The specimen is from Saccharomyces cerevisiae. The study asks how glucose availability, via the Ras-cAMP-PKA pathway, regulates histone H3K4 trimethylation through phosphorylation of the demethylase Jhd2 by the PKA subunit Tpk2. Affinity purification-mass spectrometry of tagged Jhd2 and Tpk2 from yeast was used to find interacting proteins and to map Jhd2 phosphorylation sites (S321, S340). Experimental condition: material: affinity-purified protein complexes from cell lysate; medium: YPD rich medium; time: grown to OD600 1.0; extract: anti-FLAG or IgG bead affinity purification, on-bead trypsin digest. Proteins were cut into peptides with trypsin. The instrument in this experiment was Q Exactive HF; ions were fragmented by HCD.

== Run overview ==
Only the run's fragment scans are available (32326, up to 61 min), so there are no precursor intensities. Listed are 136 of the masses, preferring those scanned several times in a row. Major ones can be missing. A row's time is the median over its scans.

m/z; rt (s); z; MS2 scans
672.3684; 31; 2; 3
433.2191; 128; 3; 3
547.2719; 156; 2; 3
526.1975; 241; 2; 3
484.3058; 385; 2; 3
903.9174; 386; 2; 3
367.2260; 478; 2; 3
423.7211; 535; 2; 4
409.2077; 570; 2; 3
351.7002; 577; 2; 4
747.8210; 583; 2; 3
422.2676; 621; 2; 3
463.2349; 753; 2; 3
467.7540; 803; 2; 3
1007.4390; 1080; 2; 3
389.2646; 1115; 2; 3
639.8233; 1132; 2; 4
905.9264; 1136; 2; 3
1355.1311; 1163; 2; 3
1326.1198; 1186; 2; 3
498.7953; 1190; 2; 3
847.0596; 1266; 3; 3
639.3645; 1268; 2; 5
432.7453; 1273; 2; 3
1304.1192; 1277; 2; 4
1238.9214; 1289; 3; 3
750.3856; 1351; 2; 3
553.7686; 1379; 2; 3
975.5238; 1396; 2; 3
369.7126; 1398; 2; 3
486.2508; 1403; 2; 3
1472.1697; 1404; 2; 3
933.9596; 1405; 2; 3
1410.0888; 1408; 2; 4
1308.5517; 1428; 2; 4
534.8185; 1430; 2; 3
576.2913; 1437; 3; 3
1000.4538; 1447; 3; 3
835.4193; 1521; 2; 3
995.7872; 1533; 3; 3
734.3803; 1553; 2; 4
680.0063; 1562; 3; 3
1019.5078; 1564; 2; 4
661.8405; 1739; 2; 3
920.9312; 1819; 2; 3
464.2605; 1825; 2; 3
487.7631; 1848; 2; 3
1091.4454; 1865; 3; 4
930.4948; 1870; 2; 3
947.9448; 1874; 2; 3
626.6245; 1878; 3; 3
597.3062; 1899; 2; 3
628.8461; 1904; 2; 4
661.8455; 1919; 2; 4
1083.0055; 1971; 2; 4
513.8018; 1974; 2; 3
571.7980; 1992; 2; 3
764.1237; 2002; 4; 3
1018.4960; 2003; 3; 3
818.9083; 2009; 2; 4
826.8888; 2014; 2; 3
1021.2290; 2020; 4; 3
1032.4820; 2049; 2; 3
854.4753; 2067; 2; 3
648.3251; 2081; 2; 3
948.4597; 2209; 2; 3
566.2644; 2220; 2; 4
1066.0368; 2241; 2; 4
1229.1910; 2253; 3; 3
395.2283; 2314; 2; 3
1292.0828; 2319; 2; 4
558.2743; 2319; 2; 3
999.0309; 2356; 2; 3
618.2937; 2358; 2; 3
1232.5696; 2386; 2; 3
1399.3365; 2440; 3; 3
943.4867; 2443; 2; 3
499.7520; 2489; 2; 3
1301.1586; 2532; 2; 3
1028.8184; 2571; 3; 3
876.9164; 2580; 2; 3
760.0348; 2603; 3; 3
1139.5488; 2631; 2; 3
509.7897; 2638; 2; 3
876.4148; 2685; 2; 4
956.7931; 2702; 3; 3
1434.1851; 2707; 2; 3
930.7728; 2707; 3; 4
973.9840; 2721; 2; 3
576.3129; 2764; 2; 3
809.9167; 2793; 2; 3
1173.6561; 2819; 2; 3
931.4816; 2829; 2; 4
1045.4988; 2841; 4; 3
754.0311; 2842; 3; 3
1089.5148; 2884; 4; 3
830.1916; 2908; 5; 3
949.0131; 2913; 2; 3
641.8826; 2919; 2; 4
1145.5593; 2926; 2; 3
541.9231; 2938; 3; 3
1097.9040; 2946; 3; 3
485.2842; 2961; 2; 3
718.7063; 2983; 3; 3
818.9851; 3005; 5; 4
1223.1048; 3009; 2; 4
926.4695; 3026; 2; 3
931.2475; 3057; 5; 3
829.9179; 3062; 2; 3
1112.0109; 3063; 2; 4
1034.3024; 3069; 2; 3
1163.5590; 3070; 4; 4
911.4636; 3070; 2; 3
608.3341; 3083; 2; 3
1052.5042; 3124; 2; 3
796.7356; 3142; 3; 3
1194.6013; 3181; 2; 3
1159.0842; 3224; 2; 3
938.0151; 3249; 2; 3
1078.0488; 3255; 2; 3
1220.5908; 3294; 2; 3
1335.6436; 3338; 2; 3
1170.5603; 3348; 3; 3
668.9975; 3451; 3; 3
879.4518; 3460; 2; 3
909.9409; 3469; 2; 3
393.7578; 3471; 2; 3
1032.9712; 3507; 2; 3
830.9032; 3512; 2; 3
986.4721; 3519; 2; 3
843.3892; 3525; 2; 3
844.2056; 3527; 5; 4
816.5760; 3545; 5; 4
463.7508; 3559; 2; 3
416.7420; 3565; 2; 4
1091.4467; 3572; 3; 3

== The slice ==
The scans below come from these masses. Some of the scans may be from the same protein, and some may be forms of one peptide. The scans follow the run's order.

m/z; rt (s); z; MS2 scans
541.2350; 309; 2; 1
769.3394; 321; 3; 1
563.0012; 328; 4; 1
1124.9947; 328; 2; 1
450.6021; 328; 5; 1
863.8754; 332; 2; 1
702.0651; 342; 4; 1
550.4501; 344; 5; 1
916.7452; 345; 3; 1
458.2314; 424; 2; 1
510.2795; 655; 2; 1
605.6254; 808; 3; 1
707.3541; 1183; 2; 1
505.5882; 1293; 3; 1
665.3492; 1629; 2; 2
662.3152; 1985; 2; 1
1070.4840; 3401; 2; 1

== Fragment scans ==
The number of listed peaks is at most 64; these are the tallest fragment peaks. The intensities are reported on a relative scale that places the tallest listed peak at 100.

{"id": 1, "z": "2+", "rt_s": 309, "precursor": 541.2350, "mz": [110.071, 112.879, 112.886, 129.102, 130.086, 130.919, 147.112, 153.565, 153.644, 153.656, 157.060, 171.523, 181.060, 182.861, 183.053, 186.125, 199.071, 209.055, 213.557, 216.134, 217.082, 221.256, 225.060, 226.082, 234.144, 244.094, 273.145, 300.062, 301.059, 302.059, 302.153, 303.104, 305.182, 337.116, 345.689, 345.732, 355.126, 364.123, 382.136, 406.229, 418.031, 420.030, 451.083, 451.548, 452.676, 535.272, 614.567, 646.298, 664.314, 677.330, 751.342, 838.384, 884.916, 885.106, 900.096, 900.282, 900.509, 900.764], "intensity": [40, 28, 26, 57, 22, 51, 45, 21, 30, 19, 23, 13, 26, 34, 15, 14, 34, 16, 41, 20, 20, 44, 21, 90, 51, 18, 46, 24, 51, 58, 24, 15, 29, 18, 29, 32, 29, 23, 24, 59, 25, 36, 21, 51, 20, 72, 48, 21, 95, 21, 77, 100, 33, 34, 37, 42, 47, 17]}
Peptide: ENSSEETASK
Probability: 99%
Explained peaks: 838.38 (y8), 664.31 (y6), 226.08 (b2-H2O), 751.34 (y7), 535.27 (y5), 406.23 (y4), 129.10 (y1-H2O), 234.14 (y2), 147.11 (y1), 305.18 (y3), 130.09 (y1-NH3), 646.30 (y6-H2O), 216.13 (y2-H2O), 244.09 (b2)

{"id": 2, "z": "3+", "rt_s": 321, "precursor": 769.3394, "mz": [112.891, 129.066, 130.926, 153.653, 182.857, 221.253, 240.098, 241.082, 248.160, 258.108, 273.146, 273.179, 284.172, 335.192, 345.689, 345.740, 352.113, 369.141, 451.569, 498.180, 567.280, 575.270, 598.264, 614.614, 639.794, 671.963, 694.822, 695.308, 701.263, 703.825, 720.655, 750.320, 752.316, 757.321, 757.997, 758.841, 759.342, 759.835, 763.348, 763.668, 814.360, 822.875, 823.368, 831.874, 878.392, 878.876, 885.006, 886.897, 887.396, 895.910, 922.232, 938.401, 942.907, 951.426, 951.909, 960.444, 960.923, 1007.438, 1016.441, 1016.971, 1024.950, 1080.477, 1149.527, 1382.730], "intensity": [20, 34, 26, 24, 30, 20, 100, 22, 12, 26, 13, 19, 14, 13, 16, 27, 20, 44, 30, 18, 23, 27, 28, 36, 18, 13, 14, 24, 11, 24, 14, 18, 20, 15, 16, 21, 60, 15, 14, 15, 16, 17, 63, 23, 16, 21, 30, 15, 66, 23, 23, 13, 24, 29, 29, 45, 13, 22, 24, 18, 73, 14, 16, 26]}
Peptide: EQEEQQQQEGH(cam)NNKEEHK
Probability: 20%
Alternatives: EQEEQQQQEGHNNKEE(cam)HK [10%]; EQEEQQQQEGHNNKE(cam)EHK [10%]
Too few site-determining ions to place the modification firmly.
Explained peaks, taking the likeliest candidate: 240.10 (b2-H2O), 1024.95 (y16^2), 887.40 (y14-NH3^2), 823.37 (y13-NH3^2), 759.34 (y12-NH3^2), 960.44 (y15^2), 369.14 (b3-H2O), 951.43 (y15-H2O^2), 951.91 (y15-NH3^2), 575.27 (y9^2), 258.11 (b2), 695.31 (y11-NH3^2), 703.83 (y11^2), 1016.44 (y16-NH3^2), 831.87 (y13^2), 895.91 (y14^2), 241.08 (b2-NH3), 758.84 (y12-H2O^2), 639.79 (y10^2), 498.18 (b4-H2O), 822.88 (y13-H2O^2), 1149.53 (y9), 886.90 (y14-H2O^2), 763.67 (p-NH3^3), 694.82 (y11-H2O^2), 1080.48 (y17-NH3^2), 763.35 (p-H2O^3), 284.17 (y2), 938.40 (b15-H2O^2)

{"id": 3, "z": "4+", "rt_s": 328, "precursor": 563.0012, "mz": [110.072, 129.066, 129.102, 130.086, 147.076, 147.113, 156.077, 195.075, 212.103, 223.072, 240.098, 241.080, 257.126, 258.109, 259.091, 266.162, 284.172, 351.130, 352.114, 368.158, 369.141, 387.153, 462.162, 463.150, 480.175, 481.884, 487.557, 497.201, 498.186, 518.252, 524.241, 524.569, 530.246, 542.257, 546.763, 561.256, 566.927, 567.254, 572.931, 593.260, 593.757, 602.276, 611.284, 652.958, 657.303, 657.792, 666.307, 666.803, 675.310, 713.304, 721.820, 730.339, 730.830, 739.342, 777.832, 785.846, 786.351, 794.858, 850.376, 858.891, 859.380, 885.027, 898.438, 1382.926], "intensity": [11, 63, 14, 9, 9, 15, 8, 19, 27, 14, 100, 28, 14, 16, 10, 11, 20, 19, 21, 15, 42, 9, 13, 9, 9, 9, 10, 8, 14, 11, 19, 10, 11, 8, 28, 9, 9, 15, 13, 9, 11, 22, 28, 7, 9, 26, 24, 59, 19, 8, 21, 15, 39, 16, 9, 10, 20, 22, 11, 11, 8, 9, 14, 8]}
Peptide: EQEEQQQQEGHNNKEEHK
Probability: 99%
Explained peaks: 240.10 (b2-H2O), 666.80 (y11-NH3^2), 369.14 (b3-H2O), 730.83 (y12-NH3^2), 611.28 (y10^2), 546.76 (y9^2), 241.08 (b2-NH3), 666.31 (y11-H2O^2), 794.86 (y13-NH3^2), 602.28 (y10-H2O^2), 284.17 (y2), 675.31 (y11^2), 524.24 (y4-H2O), 258.11 (b2), 739.34 (y12^2), 730.34 (y12-H2O^2), 147.11 (y1), 898.44 (y7), 498.19 (b4-H2O), 129.10 (y1-H2O), 257.13 (int. QQ), 110.07 (immonium H), 518.25 (y8^2), 266.16 (y2-H2O), 858.89 (y14-NH3^2), 259.09 (int. EE), 387.15 (b3), 130.09 (y1-NH3), 542.26 (y4)

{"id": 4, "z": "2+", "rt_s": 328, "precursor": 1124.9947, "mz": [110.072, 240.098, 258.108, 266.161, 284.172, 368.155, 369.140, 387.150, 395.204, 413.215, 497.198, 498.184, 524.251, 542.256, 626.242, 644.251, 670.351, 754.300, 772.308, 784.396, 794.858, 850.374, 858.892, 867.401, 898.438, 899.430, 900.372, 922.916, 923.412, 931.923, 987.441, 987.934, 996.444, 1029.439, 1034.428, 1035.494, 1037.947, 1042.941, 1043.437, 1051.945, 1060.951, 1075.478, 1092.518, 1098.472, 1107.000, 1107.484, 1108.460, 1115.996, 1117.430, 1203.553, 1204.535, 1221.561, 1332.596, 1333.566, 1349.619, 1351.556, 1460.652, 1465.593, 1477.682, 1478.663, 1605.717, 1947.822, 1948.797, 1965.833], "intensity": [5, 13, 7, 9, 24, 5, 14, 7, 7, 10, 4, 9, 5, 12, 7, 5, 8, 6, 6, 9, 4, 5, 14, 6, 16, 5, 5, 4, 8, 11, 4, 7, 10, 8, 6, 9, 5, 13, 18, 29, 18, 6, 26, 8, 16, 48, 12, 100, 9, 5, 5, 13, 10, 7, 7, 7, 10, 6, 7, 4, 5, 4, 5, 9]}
The same neutral mass as scan 3, in a different charge state and at about the same time. Recurring here: scan 3's b2, b3, y2, y4 and y7.
Peptide: EQEEQQQQEGHNNKEEHK
Probability: 99%
Explained peaks: 1116.00 (p-H2O^2), 1051.95 (b17^2), 1092.52 (y9), 284.17 (y2), 1043.44 (b17-NH3^2), 898.44 (y7), 858.89 (y14-NH3^2), 369.14 (b3-H2O), 240.10 (b2-H2O), 1221.56 (y10), 1042.94 (b17-H2O^2), 542.26 (y4), 931.92 (y15^2), 1332.60 (y11-NH3), 413.22 (y3), 1460.65 (y12-NH3), 996.44 (y16^2), 784.40 (y6), 1035.49 (y8), 266.16 (y2-H2O), 498.18 (b4-H2O), 1965.83 (b16), 923.41 (y15-NH3^2), 670.35 (y5), 626.24 (b5-H2O), 1477.68 (y12), 1349.62 (y11), 987.93 (y16-NH3^2), 387.15 (b3), 1351.56 (b11), 258.11 (b2), 395.20 (y3-H2O), 754.30 (b6-H2O), 772.31 (b6), 1075.48 (y9-NH3), 867.40 (y14^2), 1465.59 (b12), 1204.54 (y10-NH3), 110.07 (immonium H), 1605.72 (y13), 524.25 (y4-H2O), 900.37 (b7), 1203.55 (y10-H2O), 644.25 (b5), 1948.80 (b16-NH3), 1947.82 (b16-H2O), 794.86 (y13-NH3^2), 987.44 (y16-H2O^2), 922.92 (y15-H2O^2)

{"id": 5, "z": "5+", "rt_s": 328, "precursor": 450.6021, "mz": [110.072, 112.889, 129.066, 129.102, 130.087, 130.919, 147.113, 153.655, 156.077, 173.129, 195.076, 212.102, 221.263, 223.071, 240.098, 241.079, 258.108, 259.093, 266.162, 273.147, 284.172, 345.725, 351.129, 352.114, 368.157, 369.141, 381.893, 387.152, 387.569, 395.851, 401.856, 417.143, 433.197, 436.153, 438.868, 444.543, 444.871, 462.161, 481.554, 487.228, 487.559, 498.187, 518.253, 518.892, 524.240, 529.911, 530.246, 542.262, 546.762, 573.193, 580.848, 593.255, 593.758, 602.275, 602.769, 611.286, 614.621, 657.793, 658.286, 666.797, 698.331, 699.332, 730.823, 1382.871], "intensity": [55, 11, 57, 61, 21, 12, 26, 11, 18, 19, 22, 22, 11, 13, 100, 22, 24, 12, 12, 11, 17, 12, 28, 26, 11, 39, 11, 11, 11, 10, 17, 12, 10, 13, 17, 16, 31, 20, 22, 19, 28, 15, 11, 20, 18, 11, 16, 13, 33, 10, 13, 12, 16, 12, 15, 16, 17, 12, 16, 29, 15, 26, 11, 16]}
The same neutral mass as scan 4, in a different charge state and at about the same time. Recurring here: scan 4's b2, b3, y2 and y4.
Peptide: EQEEQQQQEGHNNKEEHK
Probability: 90%
Explained peaks: 240.10 (b2-H2O), 129.10 (y1-H2O), 110.07 (immonium H), 369.14 (b3-H2O), 546.76 (y9^2), 666.80 (y11-NH3^2), 147.11 (y1), 258.11 (b2), 241.08 (b2-NH3), 130.09 (y1-NH3), 284.17 (y2), 611.29 (y10^2), 498.19 (b4-H2O), 602.77 (y10-NH3^2), 542.26 (y4), 602.28 (y10-H2O^2), 266.16 (y2-H2O), 730.82 (y12-NH3^2), 387.15 (b3), 518.25 (y8^2)

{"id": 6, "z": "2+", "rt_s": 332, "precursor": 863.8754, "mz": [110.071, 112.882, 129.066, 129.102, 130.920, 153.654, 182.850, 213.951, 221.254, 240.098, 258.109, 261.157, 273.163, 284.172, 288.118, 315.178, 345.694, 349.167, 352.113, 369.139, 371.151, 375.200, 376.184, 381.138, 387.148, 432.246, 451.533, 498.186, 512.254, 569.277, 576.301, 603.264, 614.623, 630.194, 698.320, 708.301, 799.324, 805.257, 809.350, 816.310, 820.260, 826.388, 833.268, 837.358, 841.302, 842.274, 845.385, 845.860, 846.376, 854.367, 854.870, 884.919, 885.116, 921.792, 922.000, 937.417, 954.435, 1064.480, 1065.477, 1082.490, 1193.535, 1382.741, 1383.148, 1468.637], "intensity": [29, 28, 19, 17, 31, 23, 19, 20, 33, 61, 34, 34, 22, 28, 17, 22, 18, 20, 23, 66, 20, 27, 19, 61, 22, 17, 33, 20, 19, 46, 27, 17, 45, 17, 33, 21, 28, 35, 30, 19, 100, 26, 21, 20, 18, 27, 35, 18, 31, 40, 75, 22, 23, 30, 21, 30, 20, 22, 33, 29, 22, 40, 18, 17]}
Peptide: EQEEQQQQEGHNNK selected as M+1
Probability: 99%
Explained peaks: 854.87 (p-NH3^2), 369.14 (b3-H2O), 240.10 (b2-H2O), 569.28 (y5), 854.37 (p-H2O^2), 258.11 (b2), 261.16 (y2), 1065.48 (y9-NH3), 698.32 (y6), 937.42 (y8-NH3), 809.35 (y7-NH3), 110.07 (immonium H), 1082.49 (y9), 375.20 (y3), 826.39 (y7), 1193.54 (y10-NH3), 387.15 (b3), 1064.48 (y9-H2O), 954.44 (y8), 498.19 (b4-H2O), 512.25 (y4), 129.10 (y1-H2O), 1468.64 (y12)

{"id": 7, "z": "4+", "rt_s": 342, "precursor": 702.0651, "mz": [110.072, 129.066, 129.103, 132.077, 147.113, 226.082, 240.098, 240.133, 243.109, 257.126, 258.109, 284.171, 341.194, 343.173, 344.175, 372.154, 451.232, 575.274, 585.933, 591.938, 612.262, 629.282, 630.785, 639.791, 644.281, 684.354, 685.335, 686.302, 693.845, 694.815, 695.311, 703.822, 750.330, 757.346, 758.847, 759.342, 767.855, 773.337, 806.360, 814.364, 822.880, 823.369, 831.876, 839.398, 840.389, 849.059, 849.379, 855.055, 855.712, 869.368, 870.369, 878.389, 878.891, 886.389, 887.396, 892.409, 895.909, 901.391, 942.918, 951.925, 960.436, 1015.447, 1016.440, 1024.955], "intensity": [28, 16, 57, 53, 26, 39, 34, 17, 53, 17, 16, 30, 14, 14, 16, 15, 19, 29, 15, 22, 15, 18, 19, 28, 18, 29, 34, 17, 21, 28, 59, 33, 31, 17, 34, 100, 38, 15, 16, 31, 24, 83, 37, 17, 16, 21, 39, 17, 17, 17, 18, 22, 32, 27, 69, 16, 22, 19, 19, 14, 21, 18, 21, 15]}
Peptide: NQEKEQEEQQQQEGHNNKEEH(cam)K
Probability: 25%
Alternatives: NQEKEQEEQQQQEGH(cam)NNKEEHK [25%]; NQEKEQEEQQQQEGHNNKEE(cam)HK [10%]; NQEKEQEEQQQQEGHNNKE(cam)EHK [10%]
Too few site-determining ions to place the modification firmly.
Explained peaks, taking the likeliest candidate: 759.34 (y12-NH3^2), 823.37 (y13-NH3^2), 887.40 (y14-NH3^2), 695.31 (y11-NH3^2), 129.10 (y1-H2O), 243.11 (b2), 226.08 (b2-NH3), 767.86 (y12^2), 831.88 (y13^2), 758.85 (y12-H2O^2), 240.10 (int. QE-H2O), 703.82 (y11^2), 575.27 (y9^2), 110.07 (immonium H), 694.82 (y11-H2O^2), 639.79 (y10^2), 886.39 (b7), 147.11 (y1), 822.88 (y13-H2O^2), 895.91 (y14^2), 960.44 (y15^2), 1016.44 (y16-NH3^2), 630.79 (y10-H2O^2), 1015.45 (b8), 870.37 (b7-NH3 M+1), 629.28 (b5), 257.13 (int. QQ), 855.06 (y20^3), 869.37 (b7-NH3), 757.35 (b6), 258.11 (int. QE), 1024.96 (y16^2), 612.26 (b5-NH3), 372.15 (b3), 341.19 (y2), 951.93 (y15-NH3^2)

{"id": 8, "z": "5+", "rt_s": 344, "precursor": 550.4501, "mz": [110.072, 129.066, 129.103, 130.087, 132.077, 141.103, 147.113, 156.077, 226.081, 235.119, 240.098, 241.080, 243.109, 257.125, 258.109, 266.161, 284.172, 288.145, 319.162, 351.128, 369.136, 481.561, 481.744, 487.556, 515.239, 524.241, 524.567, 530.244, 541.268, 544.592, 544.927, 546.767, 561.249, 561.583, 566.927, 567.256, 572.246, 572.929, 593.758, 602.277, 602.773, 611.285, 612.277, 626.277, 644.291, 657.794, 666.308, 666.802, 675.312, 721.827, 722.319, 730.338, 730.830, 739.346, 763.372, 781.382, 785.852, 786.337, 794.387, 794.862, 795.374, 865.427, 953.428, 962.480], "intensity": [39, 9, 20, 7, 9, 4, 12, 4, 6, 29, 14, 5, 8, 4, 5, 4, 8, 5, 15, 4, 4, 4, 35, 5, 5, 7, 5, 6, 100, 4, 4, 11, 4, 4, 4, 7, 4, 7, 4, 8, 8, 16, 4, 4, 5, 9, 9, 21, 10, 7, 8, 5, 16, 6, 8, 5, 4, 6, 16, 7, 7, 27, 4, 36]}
Relative to scan 3, this peptide measures about 499.24 Da heavier. Recurring here: that scan's y1, y2, y9^2, y10^2, y11^2 and y12^2.
Peptide: NQEKEQEEQQQQEGHNNKEEHK
Probability: 90%
Explained peaks: 110.07 (immonium H), 666.80 (y11-NH3^2), 129.10 (y1-H2O), 730.83 (y12-NH3^2), 611.29 (y10^2), 147.11 (y1), 546.77 (y9^2), 675.31 (y11^2), 666.31 (y11-H2O^2), 243.11 (b2), 602.77 (y10-NH3^2), 284.17 (y2), 602.28 (y10-H2O^2), 524.24 (y4-H2O), 130.09 (y1-NH3), 794.86 (y13-NH3^2), 739.35 (y12^2), 226.08 (b2-NH3), 730.34 (y12-H2O^2), 572.25 (b9^2), 266.16 (y2-H2O)

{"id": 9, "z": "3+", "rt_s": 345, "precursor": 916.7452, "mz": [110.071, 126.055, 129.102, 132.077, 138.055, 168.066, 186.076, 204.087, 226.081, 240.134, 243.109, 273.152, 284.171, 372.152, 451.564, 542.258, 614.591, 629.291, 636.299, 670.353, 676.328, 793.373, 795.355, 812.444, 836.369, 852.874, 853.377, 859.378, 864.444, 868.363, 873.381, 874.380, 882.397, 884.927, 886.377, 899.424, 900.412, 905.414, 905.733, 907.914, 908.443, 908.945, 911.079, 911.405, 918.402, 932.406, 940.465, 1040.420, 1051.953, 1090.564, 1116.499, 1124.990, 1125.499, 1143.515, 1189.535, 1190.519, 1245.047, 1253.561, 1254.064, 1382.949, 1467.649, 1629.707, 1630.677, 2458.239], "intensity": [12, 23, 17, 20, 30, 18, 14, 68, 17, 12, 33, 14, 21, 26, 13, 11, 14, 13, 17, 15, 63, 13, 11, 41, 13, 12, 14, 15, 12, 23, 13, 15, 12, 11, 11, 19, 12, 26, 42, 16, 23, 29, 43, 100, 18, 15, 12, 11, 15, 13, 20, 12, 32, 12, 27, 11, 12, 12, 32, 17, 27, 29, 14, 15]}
Against scan 4, the neutral mass is about 499.24 Da heavier. Recurring here: that scan's y2, y4 and y5.
Peptide: NQEKEQEEQQQQEGHNNKEEHK
Probability: 90%
Explained peaks: 911.41 (p-NH3^3 M+1), 911.08 (p-NH3^3), 243.11 (b2), 1254.06 (y20^2 M+1), 372.15 (b3), 284.17 (y2), 129.10 (y1-H2O), 226.08 (b2-NH3), 670.35 (y5), 1051.95 (y17-NH3^2), 629.29 (b5), 1245.05 (y20-NH3^2), 1253.56 (y20^2), 1124.99 (y18^2), 110.07 (immonium H), 542.26 (y4)

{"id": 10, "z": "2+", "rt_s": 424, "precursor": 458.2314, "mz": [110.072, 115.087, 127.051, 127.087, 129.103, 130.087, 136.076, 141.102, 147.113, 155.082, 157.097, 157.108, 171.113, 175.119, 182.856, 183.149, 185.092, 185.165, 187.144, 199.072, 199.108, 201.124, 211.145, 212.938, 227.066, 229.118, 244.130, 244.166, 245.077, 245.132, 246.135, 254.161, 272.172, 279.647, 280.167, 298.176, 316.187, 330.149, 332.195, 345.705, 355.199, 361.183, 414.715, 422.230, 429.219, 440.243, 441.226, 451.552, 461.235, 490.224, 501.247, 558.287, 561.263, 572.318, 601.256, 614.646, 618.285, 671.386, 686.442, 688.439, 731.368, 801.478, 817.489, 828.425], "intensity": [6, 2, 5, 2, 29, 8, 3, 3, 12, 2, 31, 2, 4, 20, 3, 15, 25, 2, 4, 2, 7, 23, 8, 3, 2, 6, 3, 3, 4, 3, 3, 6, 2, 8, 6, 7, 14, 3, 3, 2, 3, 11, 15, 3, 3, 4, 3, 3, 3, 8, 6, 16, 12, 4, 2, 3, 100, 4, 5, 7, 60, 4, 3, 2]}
Peptide: SPLGAEGER
Probability: 99%
Explained peaks: 618.29 (y6), 731.37 (y7), 157.10 (a2), 185.09 (b2), 175.12 (y1), 183.15 (int. PL-CO), 414.72 (y8^2), 561.26 (y5), 361.18 (y3), 211.15 (int. PL), 490.22 (y4), 298.18 (b3), 280.17 (b3-H2O), 171.11 (int. LG), 355.20 (b4), 157.11 (y1-H2O), 828.43 (y8), 601.26 (y6-NH3)

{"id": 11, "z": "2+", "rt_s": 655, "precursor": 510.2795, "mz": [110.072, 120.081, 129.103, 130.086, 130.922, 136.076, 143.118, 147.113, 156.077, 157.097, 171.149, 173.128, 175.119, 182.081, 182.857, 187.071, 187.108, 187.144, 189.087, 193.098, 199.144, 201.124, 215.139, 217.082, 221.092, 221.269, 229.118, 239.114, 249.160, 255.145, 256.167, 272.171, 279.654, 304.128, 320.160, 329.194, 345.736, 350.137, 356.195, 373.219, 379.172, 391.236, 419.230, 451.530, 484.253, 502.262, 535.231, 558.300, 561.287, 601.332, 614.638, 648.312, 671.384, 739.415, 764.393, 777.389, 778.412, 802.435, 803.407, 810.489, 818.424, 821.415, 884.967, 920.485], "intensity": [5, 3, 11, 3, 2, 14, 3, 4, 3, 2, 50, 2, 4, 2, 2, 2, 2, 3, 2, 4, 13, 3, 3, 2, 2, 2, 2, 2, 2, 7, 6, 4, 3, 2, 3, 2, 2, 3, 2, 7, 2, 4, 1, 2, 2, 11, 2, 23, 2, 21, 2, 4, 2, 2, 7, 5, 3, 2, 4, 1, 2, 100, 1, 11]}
Peptide: VVGYVETPR
Probability: 99%
Explained peaks: 821.42 (y7), 171.15 (a2), 601.33 (y5), 136.08 (immonium Y), 199.14 (b2), 502.26 (y4), 129.10 (int. VG-CO), 920.49 (y8), 764.39 (y6), 373.22 (y3), 255.15 (y2-NH3), 256.17 (b3), 175.12 (y1), 193.10 (int. GY-CO), 272.17 (y2), 803.41 (y7-H2O), 391.24 (a4), 201.12 (int. VE-CO), 320.16 (int. VGY), 229.12 (int. VE), 157.10 (int. VG), 221.09 (int. GY), 356.20 (y3-NH3), 484.25 (y4-H2O), 419.23 (b4)

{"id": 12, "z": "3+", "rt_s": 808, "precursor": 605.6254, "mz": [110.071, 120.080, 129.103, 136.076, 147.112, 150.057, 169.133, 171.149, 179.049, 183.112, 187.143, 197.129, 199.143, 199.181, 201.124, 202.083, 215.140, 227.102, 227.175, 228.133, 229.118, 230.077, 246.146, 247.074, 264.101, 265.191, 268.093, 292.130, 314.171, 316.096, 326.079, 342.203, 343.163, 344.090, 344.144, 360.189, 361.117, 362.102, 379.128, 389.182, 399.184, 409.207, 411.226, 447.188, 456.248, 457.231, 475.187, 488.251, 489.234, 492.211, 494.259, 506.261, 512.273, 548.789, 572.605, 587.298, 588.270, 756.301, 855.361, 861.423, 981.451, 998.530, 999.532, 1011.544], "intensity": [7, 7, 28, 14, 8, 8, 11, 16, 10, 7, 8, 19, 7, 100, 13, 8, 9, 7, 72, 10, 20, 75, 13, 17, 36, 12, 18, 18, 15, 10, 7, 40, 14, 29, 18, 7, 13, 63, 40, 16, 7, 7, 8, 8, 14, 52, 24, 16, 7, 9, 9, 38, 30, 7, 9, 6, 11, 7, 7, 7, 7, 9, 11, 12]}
Peptide: VPEVDGEEVQEEAEKK
Probability: 90%
Explained peaks: 129.10 (y1-H2O), 197.13 (b2), 169.13 (a2), 572.61 (y15^3), 147.11 (y1), 855.36 (b8), 861.42 (y7), 587.30 (y5-NH3)

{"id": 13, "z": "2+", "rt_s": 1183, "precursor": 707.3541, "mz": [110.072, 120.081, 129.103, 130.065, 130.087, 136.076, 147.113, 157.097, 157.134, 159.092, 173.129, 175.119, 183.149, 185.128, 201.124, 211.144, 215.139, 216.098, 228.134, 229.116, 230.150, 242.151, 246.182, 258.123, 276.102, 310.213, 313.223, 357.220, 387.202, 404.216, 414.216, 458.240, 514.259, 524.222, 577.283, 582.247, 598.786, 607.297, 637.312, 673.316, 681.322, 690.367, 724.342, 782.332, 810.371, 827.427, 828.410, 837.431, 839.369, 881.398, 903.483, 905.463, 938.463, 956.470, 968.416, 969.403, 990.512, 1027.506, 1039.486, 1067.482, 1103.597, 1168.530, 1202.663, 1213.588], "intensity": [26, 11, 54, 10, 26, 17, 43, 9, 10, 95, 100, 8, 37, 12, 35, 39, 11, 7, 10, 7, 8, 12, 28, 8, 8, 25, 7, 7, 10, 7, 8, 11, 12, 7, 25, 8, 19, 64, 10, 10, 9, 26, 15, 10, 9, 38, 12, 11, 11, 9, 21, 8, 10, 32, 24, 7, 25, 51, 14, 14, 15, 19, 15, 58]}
Peptide: TVWAEHLSDEVK
Probability: 99%
Explained peaks: 173.13 (a2), 159.09 (immonium W), 607.30 (y10^2), 1213.59 (y10), 129.10 (y1-H2O), 1027.51 (y9), 147.11 (y1), 827.43 (y7), 201.12 (b2), 956.47 (y8), 246.18 (y2), 690.37 (y6), 130.09 (y1-NH3), 110.07 (immonium H), 577.28 (y5), 1168.53 (b10), 598.79 (y10-NH3^2), 724.34 (b6), 1039.49 (b9), 514.26 (y9^2), 458.24 (b4), 837.43 (b7), 387.20 (b3), 938.46 (y8-H2O), 258.12 (int. WA), 414.22 (y7^2), 229.12 (int. EV)

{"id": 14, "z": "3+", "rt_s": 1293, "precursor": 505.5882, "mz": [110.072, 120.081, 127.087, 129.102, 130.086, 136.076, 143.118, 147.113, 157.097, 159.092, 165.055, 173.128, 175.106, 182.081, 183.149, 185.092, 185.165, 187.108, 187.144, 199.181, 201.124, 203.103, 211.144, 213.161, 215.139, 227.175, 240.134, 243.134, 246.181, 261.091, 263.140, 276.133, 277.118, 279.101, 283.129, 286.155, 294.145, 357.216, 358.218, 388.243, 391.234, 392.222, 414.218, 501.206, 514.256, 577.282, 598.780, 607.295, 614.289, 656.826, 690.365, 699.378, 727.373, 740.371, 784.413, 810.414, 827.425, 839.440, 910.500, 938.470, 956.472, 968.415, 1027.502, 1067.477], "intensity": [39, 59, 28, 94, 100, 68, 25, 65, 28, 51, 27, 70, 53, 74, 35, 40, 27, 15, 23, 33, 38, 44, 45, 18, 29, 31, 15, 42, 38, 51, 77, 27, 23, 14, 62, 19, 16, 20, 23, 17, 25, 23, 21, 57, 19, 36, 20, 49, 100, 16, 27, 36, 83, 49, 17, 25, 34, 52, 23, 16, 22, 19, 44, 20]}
Against scan 13, the neutral mass is about 101.05 Da heavier. The peaks in common include scan 13's y5, y6, y7, y7^2, y8, y9, y9^2 and y10^2. Moved by the same mass: scan 13's b7 to 938.47 (b8 here).
Peptide: TTVWAEHLSDEVK
Probability: 99%
Explained peaks: 130.09 (y1-NH3), 129.10 (y1-H2O), 147.11 (y1), 175.11 (a2), 159.09 (immonium W), 607.30 (y10^2), 1027.50 (y9), 203.10 (b2), 185.09 (b2-H2O), 110.07 (immonium H), 246.18 (y2), 577.28 (y5), 827.43 (y7), 690.37 (y6), 956.47 (y8), 414.22 (y7^2), 598.78 (y10-NH3^2), 357.22 (y3-H2O), 514.26 (y9^2), 656.83 (y11^2), 938.47 (b8)

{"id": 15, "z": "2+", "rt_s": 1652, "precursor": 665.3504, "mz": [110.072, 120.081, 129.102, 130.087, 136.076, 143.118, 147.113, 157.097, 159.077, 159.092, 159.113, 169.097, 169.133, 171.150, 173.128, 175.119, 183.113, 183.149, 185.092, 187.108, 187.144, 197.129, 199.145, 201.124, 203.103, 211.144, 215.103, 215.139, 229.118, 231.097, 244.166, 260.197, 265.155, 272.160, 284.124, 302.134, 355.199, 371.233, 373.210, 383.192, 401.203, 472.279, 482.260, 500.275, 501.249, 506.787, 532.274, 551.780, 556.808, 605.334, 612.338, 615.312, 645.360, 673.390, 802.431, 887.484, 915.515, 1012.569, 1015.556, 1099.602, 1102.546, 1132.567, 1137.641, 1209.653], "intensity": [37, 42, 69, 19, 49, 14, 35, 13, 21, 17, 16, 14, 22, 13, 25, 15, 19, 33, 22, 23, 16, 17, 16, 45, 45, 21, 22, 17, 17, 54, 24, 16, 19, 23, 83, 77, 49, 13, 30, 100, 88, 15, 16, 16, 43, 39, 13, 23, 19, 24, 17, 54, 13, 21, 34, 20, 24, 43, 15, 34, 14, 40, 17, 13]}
Peptide: TESPLENVAELK
Probability: 99%
Explained peaks: 129.10 (y1-H2O), 231.10 (b2), 203.10 (a2), 1012.57 (y9), 506.79 (y9^2), 147.11 (y1), 802.43 (y7), 1099.60 (y10), 915.52 (y8), 673.39 (y6), 130.09 (y1-NH3), 260.20 (y2), 371.23 (y3-H2O)

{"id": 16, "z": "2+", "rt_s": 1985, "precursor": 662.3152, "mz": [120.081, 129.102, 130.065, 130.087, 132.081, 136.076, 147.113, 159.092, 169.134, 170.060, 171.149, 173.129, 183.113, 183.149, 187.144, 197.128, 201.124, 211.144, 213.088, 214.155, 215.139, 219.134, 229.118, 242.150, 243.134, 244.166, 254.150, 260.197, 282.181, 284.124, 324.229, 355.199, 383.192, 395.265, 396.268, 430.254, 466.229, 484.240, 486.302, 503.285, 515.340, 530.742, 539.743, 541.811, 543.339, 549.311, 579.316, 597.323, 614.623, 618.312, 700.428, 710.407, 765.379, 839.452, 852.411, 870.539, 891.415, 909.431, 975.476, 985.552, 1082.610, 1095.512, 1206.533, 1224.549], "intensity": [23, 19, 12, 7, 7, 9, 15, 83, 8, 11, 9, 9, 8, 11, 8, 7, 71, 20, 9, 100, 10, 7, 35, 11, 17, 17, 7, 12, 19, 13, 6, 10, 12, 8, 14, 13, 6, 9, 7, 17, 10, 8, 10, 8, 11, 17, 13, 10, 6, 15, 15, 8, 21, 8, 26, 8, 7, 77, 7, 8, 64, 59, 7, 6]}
Peptide: VEWGSFDNELK
Probability: 99%
Explained peaks: 159.09 (immonium W), 909.43 (y8), 201.12 (a2), 1095.51 (y9), 229.12 (b2), 852.41 (y7), 120.08 (immonium F), 765.38 (y6), 129.10 (y1-H2O), 503.29 (y4), 243.13 (int. EL), 618.31 (y5), 147.11 (y1), 260.20 (y2), 383.19 (y6^2), 539.74 (y9-NH3^2), 215.14 (int. EL-CO), 891.42 (y8-H2O), 130.09 (y1-NH3), 1206.53 (y10-H2O), 1224.55 (y10)

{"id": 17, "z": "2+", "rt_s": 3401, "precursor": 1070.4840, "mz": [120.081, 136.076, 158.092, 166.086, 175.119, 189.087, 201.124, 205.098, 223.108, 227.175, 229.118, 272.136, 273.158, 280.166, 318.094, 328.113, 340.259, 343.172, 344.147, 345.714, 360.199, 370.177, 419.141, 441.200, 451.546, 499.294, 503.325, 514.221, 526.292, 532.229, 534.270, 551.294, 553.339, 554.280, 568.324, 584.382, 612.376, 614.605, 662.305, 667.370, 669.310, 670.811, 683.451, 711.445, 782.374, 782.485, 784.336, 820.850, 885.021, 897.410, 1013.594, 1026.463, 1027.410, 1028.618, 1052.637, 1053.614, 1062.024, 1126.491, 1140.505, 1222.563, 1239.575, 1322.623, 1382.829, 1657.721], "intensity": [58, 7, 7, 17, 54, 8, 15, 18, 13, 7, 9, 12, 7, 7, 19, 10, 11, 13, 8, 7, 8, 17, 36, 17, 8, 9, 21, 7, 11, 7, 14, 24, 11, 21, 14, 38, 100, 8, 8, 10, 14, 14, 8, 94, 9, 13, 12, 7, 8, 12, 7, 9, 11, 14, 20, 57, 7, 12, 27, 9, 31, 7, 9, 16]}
Peptide: IPDDLLDDENVTSDDLFGF
Probability: 99%
Explained peaks: 120.08 (immonium F), 419.14 (int. TSDD), 1239.58 (b11), 1140.51 (b10), 554.28 (b5), 318.09 (int. SDD), 205.10 (y2-H2O), 441.20 (b4), 370.18 (y3), 166.09 (y1), 1657.72 (b15), 669.31 (int. PDDLLD), 223.11 (y2), 328.11 (int. PDD), 667.37 (b6), 1026.46 (b9), 344.15 (int. DDL), 1322.62 (b12-H2O)

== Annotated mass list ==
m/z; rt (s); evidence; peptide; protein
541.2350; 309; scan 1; ENSSEETASK; KGD2
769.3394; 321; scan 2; EQEEQQQQEGH(cam)NNKEEHK (only a guess); DEF1, if the peptide is right
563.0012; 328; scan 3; EQEEQQQQEGHNNKEEHK; DEF1
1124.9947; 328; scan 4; EQEEQQQQEGHNNKEEHK; DEF1
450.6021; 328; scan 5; EQEEQQQQEGHNNKEEHK; DEF1
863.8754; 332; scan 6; EQEEQQQQEGHNNK selected as M+1; DEF1
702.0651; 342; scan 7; NQEKEQEEQQQQEGHNNKEEH(cam)K (only a guess); DEF1, if the peptide is right
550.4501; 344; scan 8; NQEKEQEEQQQQEGHNNKEEHK; DEF1
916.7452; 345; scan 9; NQEKEQEEQQQQEGHNNKEEHK; DEF1
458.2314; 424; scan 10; SPLGAEGER; GLK1
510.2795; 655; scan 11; VVGYVETPR; RPL3
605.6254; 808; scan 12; VPEVDGEEVQEEAEKK; DEF1
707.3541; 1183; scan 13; TVWAEHLSDEVK; RPL3
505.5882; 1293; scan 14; TTVWAEHLSDEVK; RPL3
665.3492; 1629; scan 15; TESPLENVAELK; DEF1
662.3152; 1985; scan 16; VEWGSFDNELK; GLK1
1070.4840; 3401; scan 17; IPDDLLDDENVTSDDLFGF; GLK1

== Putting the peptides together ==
- Scans 3, 4, 5, 6, 8, 9, 12 and 15: 5 peptides of RNA polymerase II degradation factor 1 (DEF1, P35732). These scans cover residues 197-218, 258-269 and 314-329 of its 738 residues. Scans 2 and 7 may belong here too.
- Scans 10, 16 and 17: 3 peptides of Glucokinase-1 (GLK1, P17709). These scans cover residues 113-131, 288-298 and 470-478 of its 500 residues.
- Scans 11, 13 and 14: 3 peptides of Large ribosomal subunit protein uL3 (RPL3, P14126). These scans cover residues 89-97 and 103-115 of its 387 residues.